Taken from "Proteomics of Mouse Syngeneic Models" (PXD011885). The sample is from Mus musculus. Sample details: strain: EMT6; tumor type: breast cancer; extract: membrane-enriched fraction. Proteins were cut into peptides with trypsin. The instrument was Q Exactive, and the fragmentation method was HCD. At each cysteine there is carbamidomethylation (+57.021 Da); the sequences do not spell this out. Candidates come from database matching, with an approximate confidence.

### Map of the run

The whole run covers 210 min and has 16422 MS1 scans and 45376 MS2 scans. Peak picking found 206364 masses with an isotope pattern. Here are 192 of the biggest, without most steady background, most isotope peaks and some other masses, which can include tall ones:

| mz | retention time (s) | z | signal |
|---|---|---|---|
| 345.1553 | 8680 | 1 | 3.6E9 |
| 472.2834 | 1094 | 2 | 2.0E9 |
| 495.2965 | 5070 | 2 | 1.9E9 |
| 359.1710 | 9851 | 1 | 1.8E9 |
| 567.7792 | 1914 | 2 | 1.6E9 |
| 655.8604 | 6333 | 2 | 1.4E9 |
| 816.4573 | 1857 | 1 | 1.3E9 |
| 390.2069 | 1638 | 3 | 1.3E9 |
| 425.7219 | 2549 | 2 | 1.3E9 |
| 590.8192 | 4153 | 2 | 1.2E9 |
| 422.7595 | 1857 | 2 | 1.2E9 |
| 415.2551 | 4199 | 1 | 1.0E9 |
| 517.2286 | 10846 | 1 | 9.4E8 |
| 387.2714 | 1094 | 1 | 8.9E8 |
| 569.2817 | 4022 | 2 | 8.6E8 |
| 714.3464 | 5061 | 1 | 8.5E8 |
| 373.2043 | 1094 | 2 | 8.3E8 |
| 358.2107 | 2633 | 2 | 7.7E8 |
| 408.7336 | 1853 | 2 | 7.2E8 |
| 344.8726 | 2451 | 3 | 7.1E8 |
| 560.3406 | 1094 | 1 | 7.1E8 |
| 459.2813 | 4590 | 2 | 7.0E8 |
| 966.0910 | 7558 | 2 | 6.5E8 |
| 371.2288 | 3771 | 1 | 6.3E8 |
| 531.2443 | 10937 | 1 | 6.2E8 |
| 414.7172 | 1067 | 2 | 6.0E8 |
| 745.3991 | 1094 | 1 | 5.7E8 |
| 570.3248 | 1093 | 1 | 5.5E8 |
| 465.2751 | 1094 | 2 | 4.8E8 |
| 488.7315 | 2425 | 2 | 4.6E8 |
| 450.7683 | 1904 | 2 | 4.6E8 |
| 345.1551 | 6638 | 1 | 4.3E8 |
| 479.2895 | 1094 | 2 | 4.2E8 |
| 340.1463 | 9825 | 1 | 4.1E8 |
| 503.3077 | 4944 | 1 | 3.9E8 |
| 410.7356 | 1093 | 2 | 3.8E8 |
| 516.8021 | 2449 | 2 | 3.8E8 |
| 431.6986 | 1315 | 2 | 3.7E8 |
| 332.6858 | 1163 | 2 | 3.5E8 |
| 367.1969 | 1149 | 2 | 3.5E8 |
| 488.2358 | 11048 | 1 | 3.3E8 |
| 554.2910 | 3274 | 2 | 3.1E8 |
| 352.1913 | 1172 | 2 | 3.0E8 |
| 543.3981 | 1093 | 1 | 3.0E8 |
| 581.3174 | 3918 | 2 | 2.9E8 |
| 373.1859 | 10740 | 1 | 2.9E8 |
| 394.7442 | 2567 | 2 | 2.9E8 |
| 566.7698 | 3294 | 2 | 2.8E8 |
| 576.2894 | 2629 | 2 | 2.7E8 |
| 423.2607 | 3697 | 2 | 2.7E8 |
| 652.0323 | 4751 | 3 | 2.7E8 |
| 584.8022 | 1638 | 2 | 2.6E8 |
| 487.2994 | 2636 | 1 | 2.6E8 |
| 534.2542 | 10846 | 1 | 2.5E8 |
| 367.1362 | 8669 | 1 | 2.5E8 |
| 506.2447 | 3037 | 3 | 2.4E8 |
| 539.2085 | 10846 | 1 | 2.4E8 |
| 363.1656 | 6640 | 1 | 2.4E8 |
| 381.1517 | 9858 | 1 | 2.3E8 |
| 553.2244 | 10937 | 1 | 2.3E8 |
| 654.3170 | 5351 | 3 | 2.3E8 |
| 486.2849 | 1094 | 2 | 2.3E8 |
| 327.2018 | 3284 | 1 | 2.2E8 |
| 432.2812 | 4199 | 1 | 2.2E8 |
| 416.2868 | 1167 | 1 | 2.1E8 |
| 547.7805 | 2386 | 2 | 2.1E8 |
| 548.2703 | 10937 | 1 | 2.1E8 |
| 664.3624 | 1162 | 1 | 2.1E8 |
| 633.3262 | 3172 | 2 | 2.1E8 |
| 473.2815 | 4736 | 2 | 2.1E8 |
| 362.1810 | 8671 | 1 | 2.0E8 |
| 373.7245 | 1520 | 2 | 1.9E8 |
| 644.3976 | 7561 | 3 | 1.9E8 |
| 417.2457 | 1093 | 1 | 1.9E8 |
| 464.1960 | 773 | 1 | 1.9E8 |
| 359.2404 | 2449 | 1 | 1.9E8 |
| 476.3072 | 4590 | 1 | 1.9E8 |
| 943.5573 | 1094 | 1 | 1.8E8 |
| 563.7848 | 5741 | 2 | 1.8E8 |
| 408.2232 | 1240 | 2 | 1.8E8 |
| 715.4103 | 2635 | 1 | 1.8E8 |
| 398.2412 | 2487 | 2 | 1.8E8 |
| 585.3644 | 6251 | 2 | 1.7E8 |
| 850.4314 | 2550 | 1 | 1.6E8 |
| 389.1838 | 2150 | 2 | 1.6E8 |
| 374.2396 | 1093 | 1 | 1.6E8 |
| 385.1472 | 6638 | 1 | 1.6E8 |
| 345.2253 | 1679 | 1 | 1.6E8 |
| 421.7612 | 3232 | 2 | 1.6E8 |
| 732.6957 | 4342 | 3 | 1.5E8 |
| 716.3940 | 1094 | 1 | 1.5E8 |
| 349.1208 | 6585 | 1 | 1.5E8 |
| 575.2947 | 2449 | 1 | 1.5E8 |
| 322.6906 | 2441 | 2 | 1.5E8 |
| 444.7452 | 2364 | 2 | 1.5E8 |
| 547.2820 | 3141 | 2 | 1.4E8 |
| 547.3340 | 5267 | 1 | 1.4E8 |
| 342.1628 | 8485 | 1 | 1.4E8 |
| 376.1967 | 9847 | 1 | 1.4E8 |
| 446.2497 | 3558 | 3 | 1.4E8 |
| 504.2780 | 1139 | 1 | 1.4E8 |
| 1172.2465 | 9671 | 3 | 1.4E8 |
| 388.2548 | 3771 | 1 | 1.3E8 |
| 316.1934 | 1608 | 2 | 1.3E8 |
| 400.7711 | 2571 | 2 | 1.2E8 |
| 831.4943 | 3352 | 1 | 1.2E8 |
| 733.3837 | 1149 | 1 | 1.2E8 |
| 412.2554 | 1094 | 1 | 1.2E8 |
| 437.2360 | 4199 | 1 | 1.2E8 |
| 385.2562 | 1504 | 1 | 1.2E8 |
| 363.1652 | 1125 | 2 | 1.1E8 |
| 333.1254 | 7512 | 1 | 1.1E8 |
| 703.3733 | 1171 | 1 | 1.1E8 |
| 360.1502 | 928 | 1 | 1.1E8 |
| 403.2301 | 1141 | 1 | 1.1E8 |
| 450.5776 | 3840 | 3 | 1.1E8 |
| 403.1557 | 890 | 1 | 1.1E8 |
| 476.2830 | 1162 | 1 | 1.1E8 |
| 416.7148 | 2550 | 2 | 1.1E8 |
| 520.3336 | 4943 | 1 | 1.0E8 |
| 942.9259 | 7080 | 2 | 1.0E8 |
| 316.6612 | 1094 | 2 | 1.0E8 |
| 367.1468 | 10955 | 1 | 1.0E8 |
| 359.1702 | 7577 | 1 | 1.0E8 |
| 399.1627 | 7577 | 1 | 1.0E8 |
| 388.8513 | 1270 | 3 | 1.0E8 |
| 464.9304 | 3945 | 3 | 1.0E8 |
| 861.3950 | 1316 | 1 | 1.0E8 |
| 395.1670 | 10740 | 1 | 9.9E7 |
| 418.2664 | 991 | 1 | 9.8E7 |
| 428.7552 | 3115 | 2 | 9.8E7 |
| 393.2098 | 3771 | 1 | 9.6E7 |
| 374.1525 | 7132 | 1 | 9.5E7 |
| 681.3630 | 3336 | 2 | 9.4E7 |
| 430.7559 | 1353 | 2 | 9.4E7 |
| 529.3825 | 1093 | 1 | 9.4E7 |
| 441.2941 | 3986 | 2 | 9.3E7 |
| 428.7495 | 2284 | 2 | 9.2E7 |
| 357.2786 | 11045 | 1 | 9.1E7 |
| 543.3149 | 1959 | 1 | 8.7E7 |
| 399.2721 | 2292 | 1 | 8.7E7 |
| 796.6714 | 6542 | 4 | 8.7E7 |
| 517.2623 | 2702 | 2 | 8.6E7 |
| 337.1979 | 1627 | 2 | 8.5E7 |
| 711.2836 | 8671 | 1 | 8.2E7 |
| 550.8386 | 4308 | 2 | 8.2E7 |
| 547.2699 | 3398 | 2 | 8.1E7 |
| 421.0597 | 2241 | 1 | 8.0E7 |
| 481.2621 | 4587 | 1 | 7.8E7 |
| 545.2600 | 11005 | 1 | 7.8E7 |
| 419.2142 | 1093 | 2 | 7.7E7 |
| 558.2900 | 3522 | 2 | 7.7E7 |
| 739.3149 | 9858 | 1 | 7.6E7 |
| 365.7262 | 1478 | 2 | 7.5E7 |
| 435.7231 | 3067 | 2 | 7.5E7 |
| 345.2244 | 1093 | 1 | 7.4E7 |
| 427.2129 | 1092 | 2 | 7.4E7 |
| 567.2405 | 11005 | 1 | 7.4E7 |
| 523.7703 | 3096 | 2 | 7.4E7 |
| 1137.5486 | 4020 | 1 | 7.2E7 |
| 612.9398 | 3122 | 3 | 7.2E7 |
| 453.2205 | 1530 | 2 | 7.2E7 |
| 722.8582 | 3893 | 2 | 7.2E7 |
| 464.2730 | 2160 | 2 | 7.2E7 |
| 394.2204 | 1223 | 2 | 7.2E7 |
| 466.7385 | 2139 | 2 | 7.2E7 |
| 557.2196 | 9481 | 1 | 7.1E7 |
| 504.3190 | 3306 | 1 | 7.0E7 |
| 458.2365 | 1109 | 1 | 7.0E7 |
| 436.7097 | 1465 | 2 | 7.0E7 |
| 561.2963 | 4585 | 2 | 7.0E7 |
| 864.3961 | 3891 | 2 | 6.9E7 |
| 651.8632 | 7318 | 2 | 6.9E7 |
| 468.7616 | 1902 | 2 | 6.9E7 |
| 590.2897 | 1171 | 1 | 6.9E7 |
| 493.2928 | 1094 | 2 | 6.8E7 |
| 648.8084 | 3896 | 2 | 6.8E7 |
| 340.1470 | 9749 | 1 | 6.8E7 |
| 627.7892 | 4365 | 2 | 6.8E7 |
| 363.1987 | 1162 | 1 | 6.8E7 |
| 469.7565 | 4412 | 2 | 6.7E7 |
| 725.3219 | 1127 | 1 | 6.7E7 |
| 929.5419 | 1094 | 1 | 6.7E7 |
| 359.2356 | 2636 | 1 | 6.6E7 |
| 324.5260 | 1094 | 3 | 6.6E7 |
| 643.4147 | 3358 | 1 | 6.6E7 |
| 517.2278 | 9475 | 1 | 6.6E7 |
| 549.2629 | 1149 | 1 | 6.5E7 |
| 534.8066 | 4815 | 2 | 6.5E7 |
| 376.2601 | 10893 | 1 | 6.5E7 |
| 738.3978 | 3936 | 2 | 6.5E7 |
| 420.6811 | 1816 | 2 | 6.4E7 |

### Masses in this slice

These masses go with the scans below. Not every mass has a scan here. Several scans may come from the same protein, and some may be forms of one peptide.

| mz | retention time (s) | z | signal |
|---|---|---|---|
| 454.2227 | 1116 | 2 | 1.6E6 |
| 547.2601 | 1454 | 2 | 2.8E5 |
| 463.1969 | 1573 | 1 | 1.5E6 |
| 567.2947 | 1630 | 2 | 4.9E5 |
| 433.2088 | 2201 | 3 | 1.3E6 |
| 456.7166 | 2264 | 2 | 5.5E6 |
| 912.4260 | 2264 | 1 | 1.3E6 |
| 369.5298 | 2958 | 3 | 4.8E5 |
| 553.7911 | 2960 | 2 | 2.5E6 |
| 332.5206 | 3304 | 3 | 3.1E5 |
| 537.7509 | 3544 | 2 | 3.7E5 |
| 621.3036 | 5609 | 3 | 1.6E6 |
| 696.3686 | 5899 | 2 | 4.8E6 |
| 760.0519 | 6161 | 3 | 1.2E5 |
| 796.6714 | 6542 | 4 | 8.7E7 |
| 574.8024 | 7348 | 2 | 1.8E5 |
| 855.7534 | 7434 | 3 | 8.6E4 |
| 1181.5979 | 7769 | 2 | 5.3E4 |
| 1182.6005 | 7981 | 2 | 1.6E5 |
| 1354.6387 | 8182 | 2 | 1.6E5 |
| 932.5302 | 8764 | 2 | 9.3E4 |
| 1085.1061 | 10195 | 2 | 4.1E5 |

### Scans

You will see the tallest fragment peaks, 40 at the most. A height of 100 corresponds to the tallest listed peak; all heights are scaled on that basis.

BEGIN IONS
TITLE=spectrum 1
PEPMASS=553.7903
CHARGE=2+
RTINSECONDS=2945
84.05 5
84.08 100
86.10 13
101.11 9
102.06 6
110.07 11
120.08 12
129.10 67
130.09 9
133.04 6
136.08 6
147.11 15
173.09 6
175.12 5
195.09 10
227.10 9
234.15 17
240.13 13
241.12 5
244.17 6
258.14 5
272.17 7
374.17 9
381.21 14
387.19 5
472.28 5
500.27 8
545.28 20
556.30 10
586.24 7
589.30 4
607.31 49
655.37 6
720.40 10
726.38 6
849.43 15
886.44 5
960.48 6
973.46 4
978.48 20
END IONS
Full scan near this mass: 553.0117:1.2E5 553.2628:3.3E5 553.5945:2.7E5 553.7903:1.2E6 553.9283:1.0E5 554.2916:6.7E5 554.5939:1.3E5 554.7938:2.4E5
Annotated peaks:
  84.08 imm K-NH3
  129.10 y_1-H2O
  607.31 y_5
  545.28 precursor-NH3(2+)
  978.48 y_8
  234.15 y_2
  849.43 y_7
  147.11 y_1
  381.21 y_3
  240.13 b_2-H2O
  86.10 imm L/I
  120.08 imm F
  720.40 y_6
  227.10 int(PE)
  130.09 y_1-NH3
  374.17 int(PEF)
  101.11 a_1
  500.27 b_4
  102.06 imm E
  472.28 a_4
  387.19 b_3
  258.14 b_2
  241.12 b_2-NH3
  84.05 imm E-H2O
  589.30 y_5-H2O
Ranked matches: {"KEEIPEFSK": "high"}

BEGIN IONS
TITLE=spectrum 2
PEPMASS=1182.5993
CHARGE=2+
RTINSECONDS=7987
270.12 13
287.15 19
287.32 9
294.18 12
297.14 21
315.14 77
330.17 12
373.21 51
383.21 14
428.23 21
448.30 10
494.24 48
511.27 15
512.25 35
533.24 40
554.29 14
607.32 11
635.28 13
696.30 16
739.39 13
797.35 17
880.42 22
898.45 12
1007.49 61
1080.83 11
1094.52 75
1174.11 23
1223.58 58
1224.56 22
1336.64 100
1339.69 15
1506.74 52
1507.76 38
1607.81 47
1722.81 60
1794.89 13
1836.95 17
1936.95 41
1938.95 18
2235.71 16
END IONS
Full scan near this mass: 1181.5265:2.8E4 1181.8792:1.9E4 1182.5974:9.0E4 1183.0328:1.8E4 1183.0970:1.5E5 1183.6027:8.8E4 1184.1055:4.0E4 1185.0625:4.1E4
Annotated peaks:
  1336.64 y_11
  315.14 b_2
  1094.52 y_9
  1007.49 y_8
  1722.81 y_15
  1223.58 y_10
  1506.74 y_13
  373.21 y_3
  1607.81 y_14
  1936.95 y_17
  533.24 y_4
  512.25 b_4-NH3
  297.14 b_2-H2O
  428.23 b_3
  287.15 a_2
  797.35 y_6
  696.30 y_5
  511.27 b_4-H2O
  1339.69 b_12-H2O
  635.28 int(PLTYC)
  739.39 b_6-H2O
  898.45 b_8-NH3
  330.17 int(TLD)
Ranked matches: {"QWITLDTGILESPLTYCPEK": "high"}

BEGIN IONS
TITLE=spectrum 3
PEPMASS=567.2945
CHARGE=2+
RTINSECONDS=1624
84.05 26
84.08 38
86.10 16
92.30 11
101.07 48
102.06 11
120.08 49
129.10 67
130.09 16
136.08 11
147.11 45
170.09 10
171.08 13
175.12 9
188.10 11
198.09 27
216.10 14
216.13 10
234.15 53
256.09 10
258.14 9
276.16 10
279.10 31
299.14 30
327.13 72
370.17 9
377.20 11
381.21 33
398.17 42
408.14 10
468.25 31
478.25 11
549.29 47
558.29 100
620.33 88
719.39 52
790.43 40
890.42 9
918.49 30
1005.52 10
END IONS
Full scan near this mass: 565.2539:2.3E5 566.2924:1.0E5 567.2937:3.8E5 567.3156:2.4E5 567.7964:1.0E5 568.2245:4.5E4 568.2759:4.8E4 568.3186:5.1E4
Annotated peaks:
  558.29 precursor-H2O(2+)
  620.33 y_6
  327.13 b_4-NH3
  129.10 y_1-H2O
  719.39 y_7
  101.07 a_1
  549.29 y_5
  147.11 y_1
  398.17 b_5-NH3
  790.43 y_8
  84.08 imm K-NH3
  918.49 y_10
  198.09 b_2-H2O
  84.05 imm E-H2O
  130.09 y_1-NH3
  216.10 b_2
  102.06 imm E
  188.10 a_2
  377.20 y_3
  478.25 y_4
  1005.52 y_11
  276.16 y_2
  256.09 b_3-NH3
  258.14 y_2-H2O
Ranked matches: {"QSGAAVAATTEK": "high"}

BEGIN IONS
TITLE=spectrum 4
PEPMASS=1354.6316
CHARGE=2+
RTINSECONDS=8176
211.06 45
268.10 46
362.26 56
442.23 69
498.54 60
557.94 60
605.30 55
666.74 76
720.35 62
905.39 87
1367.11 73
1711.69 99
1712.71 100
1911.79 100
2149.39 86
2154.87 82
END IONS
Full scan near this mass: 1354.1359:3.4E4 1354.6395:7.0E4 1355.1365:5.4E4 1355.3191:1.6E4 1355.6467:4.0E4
Annotated peaks:
  1911.79 y_16
  1711.69 y_14
  905.39 y_6
  442.23 b_4
Ranked matches: {"QAELILQ(+0.98)SIDSDGTMTVDWNEWR": "low", "QAELILQSIDSDGTMTVDWNEWR as its M+1 isotope": "very low"}
Deamidation and a 13C precursor both add about 1 Da.

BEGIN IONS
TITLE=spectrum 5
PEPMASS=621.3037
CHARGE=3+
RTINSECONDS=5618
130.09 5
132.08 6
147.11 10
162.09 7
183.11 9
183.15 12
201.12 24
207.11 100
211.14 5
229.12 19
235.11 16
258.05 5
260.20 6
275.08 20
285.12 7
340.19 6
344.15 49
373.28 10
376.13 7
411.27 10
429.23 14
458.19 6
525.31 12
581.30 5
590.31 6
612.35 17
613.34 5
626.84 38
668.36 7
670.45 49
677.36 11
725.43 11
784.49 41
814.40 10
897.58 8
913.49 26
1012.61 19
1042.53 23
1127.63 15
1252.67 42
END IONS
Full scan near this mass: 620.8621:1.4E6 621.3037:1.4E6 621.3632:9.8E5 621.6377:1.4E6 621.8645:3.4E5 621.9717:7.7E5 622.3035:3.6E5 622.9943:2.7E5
Annotated peaks:
  207.11 a_2
  1252.67 y_11
  626.84 y_11(2+)
  913.49 y_8
  201.12 int(LS)
  1042.53 y_9
  275.08 int(NC)
  612.35 y_5
  235.11 b_2
  525.31 y_4
  183.15 int(PI-CO)
  725.43 y_6
  677.36 y_12(2+)
  814.40 y_14(2+)
  147.11 y_1
  183.11 int(LS-H2O)
  376.13 int(NCT)
  668.36 y_12-H2O(2+)
  340.19 int(PIE)
  260.20 y_2
  130.09 y_1-NH3
  211.14 int(PI)
Ranked matches: {"SFNCTPIEGMLSHQLK": "high"}

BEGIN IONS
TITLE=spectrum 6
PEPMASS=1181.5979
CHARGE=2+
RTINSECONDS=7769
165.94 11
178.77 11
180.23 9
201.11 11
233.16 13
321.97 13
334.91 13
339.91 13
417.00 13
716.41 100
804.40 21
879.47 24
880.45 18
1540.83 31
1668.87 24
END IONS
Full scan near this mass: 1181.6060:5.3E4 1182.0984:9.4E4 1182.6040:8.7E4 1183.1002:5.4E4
Annotated peaks:
  716.41 y_6
  1540.83 y_13
  879.47 y_7
  1668.87 y_15
  233.16 a_2
Ranked matches: {"FISGSMAGATAQTFIYPMEVLK": "low"}

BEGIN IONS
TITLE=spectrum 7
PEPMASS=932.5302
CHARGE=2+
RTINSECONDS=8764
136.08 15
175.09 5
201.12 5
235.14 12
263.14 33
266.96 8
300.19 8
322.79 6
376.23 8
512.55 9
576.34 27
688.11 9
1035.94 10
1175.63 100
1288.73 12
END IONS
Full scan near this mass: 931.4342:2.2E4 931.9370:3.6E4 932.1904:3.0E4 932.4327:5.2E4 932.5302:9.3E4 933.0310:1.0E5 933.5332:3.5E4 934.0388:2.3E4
Annotated peaks:
  1175.63 y_11
  263.14 b_2
  576.34 b_5
  136.08 imm Y
  235.14 a_2
  376.23 b_3
  201.12 int(IS)
Ranked matches: {"VYISLLPLDDGLSLAFK": "fairly high"}

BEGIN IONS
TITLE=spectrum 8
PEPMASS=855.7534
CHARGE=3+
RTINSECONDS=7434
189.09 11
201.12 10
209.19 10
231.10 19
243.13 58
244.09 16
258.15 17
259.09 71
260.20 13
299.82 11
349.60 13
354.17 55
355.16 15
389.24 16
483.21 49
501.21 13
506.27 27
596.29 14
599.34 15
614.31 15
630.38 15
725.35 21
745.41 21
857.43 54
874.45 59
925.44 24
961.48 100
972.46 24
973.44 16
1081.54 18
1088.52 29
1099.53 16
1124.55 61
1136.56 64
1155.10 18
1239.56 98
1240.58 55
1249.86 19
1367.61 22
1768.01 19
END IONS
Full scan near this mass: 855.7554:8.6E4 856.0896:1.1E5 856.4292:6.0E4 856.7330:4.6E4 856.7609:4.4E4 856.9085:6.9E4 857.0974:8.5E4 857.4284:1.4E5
Annotated peaks:
  961.48 y_8
  1239.56 y_10
  259.09 b_2
  1124.55 y_9
  874.45 y_7
  243.13 int(EL)
  354.17 b_3-H2O
  857.43 y_7-NH3
  483.21 b_4-H2O
  1088.52 y_18-H2O(2+)
  1367.61 y_11
  745.41 y_6
  725.35 y_12-NH3(2+)
  231.10 a_2
  1081.54 b_9-H2O
  258.15 int(KE)
  244.09 int(QD)
  389.24 y_3
  1099.53 b_9
  630.38 y_5
  614.31 b_5
  596.29 b_5-H2O
  501.21 b_4
  260.20 y_2
Ranked matches: {"EELELLKEDVQDYSEDLQEIK": "high"}

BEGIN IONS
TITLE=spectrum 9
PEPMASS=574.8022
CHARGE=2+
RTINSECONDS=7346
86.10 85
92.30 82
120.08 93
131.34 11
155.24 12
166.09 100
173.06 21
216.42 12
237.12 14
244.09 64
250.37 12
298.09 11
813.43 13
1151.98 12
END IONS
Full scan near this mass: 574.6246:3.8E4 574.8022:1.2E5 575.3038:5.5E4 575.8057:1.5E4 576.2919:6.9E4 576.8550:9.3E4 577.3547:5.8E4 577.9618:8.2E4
Annotated peaks:
  166.09 y_1
  120.08 imm F
  86.10 imm L/I
  244.09 b_3
  173.06 b_2
  237.12 y_2
Ranked matches: {"DGALTQLNVAF": "high"}

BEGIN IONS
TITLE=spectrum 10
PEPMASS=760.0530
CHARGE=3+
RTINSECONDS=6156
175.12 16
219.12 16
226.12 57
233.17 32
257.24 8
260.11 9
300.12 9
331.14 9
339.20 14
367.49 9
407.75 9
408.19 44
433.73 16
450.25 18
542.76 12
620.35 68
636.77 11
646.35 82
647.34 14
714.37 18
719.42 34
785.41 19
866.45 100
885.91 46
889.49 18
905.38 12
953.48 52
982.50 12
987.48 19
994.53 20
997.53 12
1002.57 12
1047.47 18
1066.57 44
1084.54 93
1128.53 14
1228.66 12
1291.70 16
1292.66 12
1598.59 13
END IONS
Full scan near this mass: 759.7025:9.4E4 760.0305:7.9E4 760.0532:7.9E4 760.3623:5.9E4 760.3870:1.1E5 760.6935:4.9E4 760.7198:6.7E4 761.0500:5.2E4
Annotated peaks:
  866.45 y_7
  646.35 y_11(2+)
  620.35 y_5
  226.12 int(PQ)
  953.48 y_8
  1066.57 y_9
  719.42 y_6
  450.25 y_3
  889.49 y_8-CH4SO
  175.12 y_1
  433.73 y_7(2+)
  339.20 int(PQL)
  1002.57 y_9-CH4SO
  260.11 b_2
  331.14 b_3
Ranked matches: {"MQAQATVEGAPQLSM(+15.99)VGLFQR": "high"}

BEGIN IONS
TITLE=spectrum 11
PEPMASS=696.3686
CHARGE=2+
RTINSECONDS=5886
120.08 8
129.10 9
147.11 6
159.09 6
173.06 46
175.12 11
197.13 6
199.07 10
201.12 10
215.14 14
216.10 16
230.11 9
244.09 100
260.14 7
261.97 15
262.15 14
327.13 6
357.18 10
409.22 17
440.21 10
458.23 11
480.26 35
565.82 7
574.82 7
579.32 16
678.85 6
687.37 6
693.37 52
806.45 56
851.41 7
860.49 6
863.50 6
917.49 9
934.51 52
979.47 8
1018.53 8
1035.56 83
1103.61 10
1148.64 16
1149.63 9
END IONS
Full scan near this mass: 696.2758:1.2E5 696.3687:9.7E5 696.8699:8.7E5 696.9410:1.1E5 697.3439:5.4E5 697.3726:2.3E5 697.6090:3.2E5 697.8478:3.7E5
Against scan 9, the neutral mass is about 243.13 Da heavier. Recurring here: scan 9's b_2 and b_3. Shifted by that mass: that scan's y_1 to 409.22 (y_3 here), y_2 to 480.26 (y_4 here).
Annotated peaks:
  244.09 b_3
  1035.56 y_9
  806.45 y_7
  693.37 y_6
  934.51 y_8
  173.06 b_2
  480.26 y_4
  409.22 y_3
  1148.64 y_10
  216.10 a_3
  579.32 y_5
  262.15 y_2
  215.14 int(LT)
  175.12 y_1
  458.23 b_5
  440.21 b_5-H2O
  357.18 b_4
  230.11 int(TQ)
  917.49 y_8-NH3
  1018.53 y_9-NH3
  120.08 imm F
  565.82 y_10-H2O(2+)
  197.13 int(LT-H2O)
  687.37 precursor-H2O(2+)
Ranked matches: {"DGALTQLNVAFSR": "high"}

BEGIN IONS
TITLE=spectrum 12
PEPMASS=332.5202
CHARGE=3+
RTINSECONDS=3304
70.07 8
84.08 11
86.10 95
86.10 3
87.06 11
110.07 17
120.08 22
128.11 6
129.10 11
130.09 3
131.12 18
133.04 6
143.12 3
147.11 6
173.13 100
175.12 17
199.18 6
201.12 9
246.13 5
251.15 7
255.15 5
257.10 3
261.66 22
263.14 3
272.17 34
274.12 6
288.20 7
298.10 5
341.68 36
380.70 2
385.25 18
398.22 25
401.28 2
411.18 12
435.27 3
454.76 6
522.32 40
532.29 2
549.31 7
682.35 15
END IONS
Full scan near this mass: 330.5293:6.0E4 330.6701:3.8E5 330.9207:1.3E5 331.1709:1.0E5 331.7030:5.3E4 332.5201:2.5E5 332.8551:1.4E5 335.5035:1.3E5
Annotated peaks:
  173.13 a_2
  86.10 imm L/I
  522.32 y_4
  341.68 y_5(2+)
  272.17 y_2
  398.22 y_6(2+)
  261.66 y_4(2+)
  385.25 y_3
  175.12 y_1
  110.07 imm H
  682.35 y_5
  411.18 int(LCH)
  201.12 b_2
  70.07 imm P
  251.15 int(HL)
  133.04 imm C(cam)
  274.12 int(LC)
  454.76 y_7(2+)
  298.10 int(CH)
  255.15 y_2-NH3
  246.13 int(LC-CO)
Ranked matches: {"SLLCHLPR": "high"}

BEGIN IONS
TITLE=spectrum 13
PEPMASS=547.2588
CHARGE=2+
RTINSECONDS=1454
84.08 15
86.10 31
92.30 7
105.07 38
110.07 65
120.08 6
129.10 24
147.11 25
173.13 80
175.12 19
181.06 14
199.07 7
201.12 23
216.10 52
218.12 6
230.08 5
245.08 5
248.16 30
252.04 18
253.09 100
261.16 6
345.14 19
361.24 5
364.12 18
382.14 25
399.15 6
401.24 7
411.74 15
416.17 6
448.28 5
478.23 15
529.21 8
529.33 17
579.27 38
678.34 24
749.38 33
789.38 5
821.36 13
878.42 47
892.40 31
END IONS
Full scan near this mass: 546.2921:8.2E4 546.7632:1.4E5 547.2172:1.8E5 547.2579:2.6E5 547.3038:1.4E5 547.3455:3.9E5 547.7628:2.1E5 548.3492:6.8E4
Annotated peaks:
  216.10 b_2
  878.42 y_8
  579.27 y_5
  749.38 y_7
  678.34 y_6
  175.12 y_1
  345.14 b_3
  478.23 y_4
  199.07 b_2-NH3
  416.17 b_4
  399.15 b_4-NH3
Ranked matches: {"SQEAVTSSER": "high"}

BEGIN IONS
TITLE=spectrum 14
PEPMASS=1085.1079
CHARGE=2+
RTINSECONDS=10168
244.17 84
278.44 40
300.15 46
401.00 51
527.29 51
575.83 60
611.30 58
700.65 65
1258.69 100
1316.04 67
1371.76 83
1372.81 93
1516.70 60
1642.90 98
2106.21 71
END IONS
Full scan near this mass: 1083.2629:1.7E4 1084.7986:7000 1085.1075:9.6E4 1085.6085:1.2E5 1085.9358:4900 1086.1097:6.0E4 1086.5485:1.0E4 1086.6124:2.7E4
Annotated peaks:
  1258.69 y_12
  1642.90 y_16
  244.17 y_2
  1371.76 y_13
  527.29 b_6
  300.15 b_3
Ranked matches: {"LDAAGVASLLTTAEAVVTEIPK": "low"}

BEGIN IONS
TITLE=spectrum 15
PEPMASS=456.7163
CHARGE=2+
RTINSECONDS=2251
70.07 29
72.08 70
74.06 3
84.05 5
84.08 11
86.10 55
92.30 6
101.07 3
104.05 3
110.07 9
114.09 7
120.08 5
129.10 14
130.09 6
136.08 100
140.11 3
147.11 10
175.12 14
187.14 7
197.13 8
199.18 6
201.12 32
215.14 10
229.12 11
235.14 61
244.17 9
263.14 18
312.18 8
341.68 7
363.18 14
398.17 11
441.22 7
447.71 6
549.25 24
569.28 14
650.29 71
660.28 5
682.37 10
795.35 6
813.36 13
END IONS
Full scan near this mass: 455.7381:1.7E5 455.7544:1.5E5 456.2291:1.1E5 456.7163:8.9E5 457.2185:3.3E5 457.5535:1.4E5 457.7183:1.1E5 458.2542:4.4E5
Annotated peaks:
  136.08 imm Y
  650.29 y_6
  72.08 imm V
  235.14 a_2
  549.25 y_5
  263.14 b_2
  363.18 y_3
  175.12 y_1
  813.36 y_7
  398.17 y_7-H2O(2+)
  447.71 precursor-H2O(2+)
  795.35 y_7-H2O
  84.05 imm E-H2O
  74.06 imm T
  104.05 imm M
Ranked matches: {"VYTGEMGR": "high"}

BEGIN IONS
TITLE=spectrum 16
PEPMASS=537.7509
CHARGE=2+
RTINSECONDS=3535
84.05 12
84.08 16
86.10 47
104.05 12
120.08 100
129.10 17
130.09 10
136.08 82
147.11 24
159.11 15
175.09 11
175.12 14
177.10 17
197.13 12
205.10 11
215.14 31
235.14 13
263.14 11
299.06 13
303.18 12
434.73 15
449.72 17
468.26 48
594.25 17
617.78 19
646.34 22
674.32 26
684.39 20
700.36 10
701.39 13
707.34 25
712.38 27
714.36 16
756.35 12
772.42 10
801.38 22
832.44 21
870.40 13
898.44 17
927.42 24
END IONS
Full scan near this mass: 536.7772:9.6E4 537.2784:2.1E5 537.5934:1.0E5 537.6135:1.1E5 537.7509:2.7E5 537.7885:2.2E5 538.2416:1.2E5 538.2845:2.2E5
Annotated peaks:
  120.08 imm F
  136.08 imm Y
  86.10 imm L/I
  707.34 y_6
  147.11 y_1
  927.42 y_8
  177.10 a_2
  594.25 y_5
  129.10 y_1-H2O
  84.08 imm K-NH3
  870.40 y_7
  84.05 imm E-H2O
  205.10 b_2
  130.09 y_1-NH3
Ranked matches: {"FGYLECSAK": "high"}

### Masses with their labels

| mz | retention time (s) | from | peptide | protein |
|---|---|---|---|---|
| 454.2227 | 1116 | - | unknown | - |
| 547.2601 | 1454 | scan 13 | SQEAVTSSER | Pigs |
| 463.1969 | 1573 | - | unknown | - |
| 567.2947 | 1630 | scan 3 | QSGAAVAATTEK | Fech |
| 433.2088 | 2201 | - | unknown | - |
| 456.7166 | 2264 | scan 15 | VYTGEMGR | Por |
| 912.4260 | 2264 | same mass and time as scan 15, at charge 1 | VYTGEMGR | Por |
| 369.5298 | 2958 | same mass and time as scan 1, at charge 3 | KEEIPEFSK | Por |
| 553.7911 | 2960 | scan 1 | KEEIPEFSK | Por |
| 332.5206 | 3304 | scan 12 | SLLCHLPR | Ddx56 |
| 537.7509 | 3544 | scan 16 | FGYLECSAK | Rhoc |
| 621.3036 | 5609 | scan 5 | SFNCTPIEGMLSHQLK | Pa2g4 |
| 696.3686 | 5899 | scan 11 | DGALTQLNVAFSR | Por |
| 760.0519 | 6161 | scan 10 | MQAQATVEGAPQLSM(+15.99)VGLFQR | Slc25a24 |
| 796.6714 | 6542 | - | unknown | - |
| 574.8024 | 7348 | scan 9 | DGALTQLNVAF | Por |
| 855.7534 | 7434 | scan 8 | EELELLKEDVQDYSEDLQEIK | Letm1 |
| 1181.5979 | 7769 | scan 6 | FISGSMAGATAQTFIYPMEVLK (uncertain) | Slc25a24, if the peptide is right |
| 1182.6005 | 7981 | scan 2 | QWITLDTGILESPLTYCPEK | Rhbdl2 |
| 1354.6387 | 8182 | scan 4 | QAELILQ(+0.98)SIDSDGTMTVDWNEWR (only a guess) | Slc25a24, if the peptide is right |
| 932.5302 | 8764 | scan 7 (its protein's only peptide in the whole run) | VYISLLPLDDGLSLAFK | Comtd1 (rests on one peptide) |
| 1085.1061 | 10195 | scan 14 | LDAAGVASLLTTAEAVVTEIPK (uncertain) | Hspd1, if the peptide is right |

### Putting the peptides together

- Scans 1, 9, 11 and 15: 4 peptides of NADPH--cytochrome P450 reductase (Por, P37040). These scans cover residues 48-56, 258-265 and 585-597 of its 678 residues.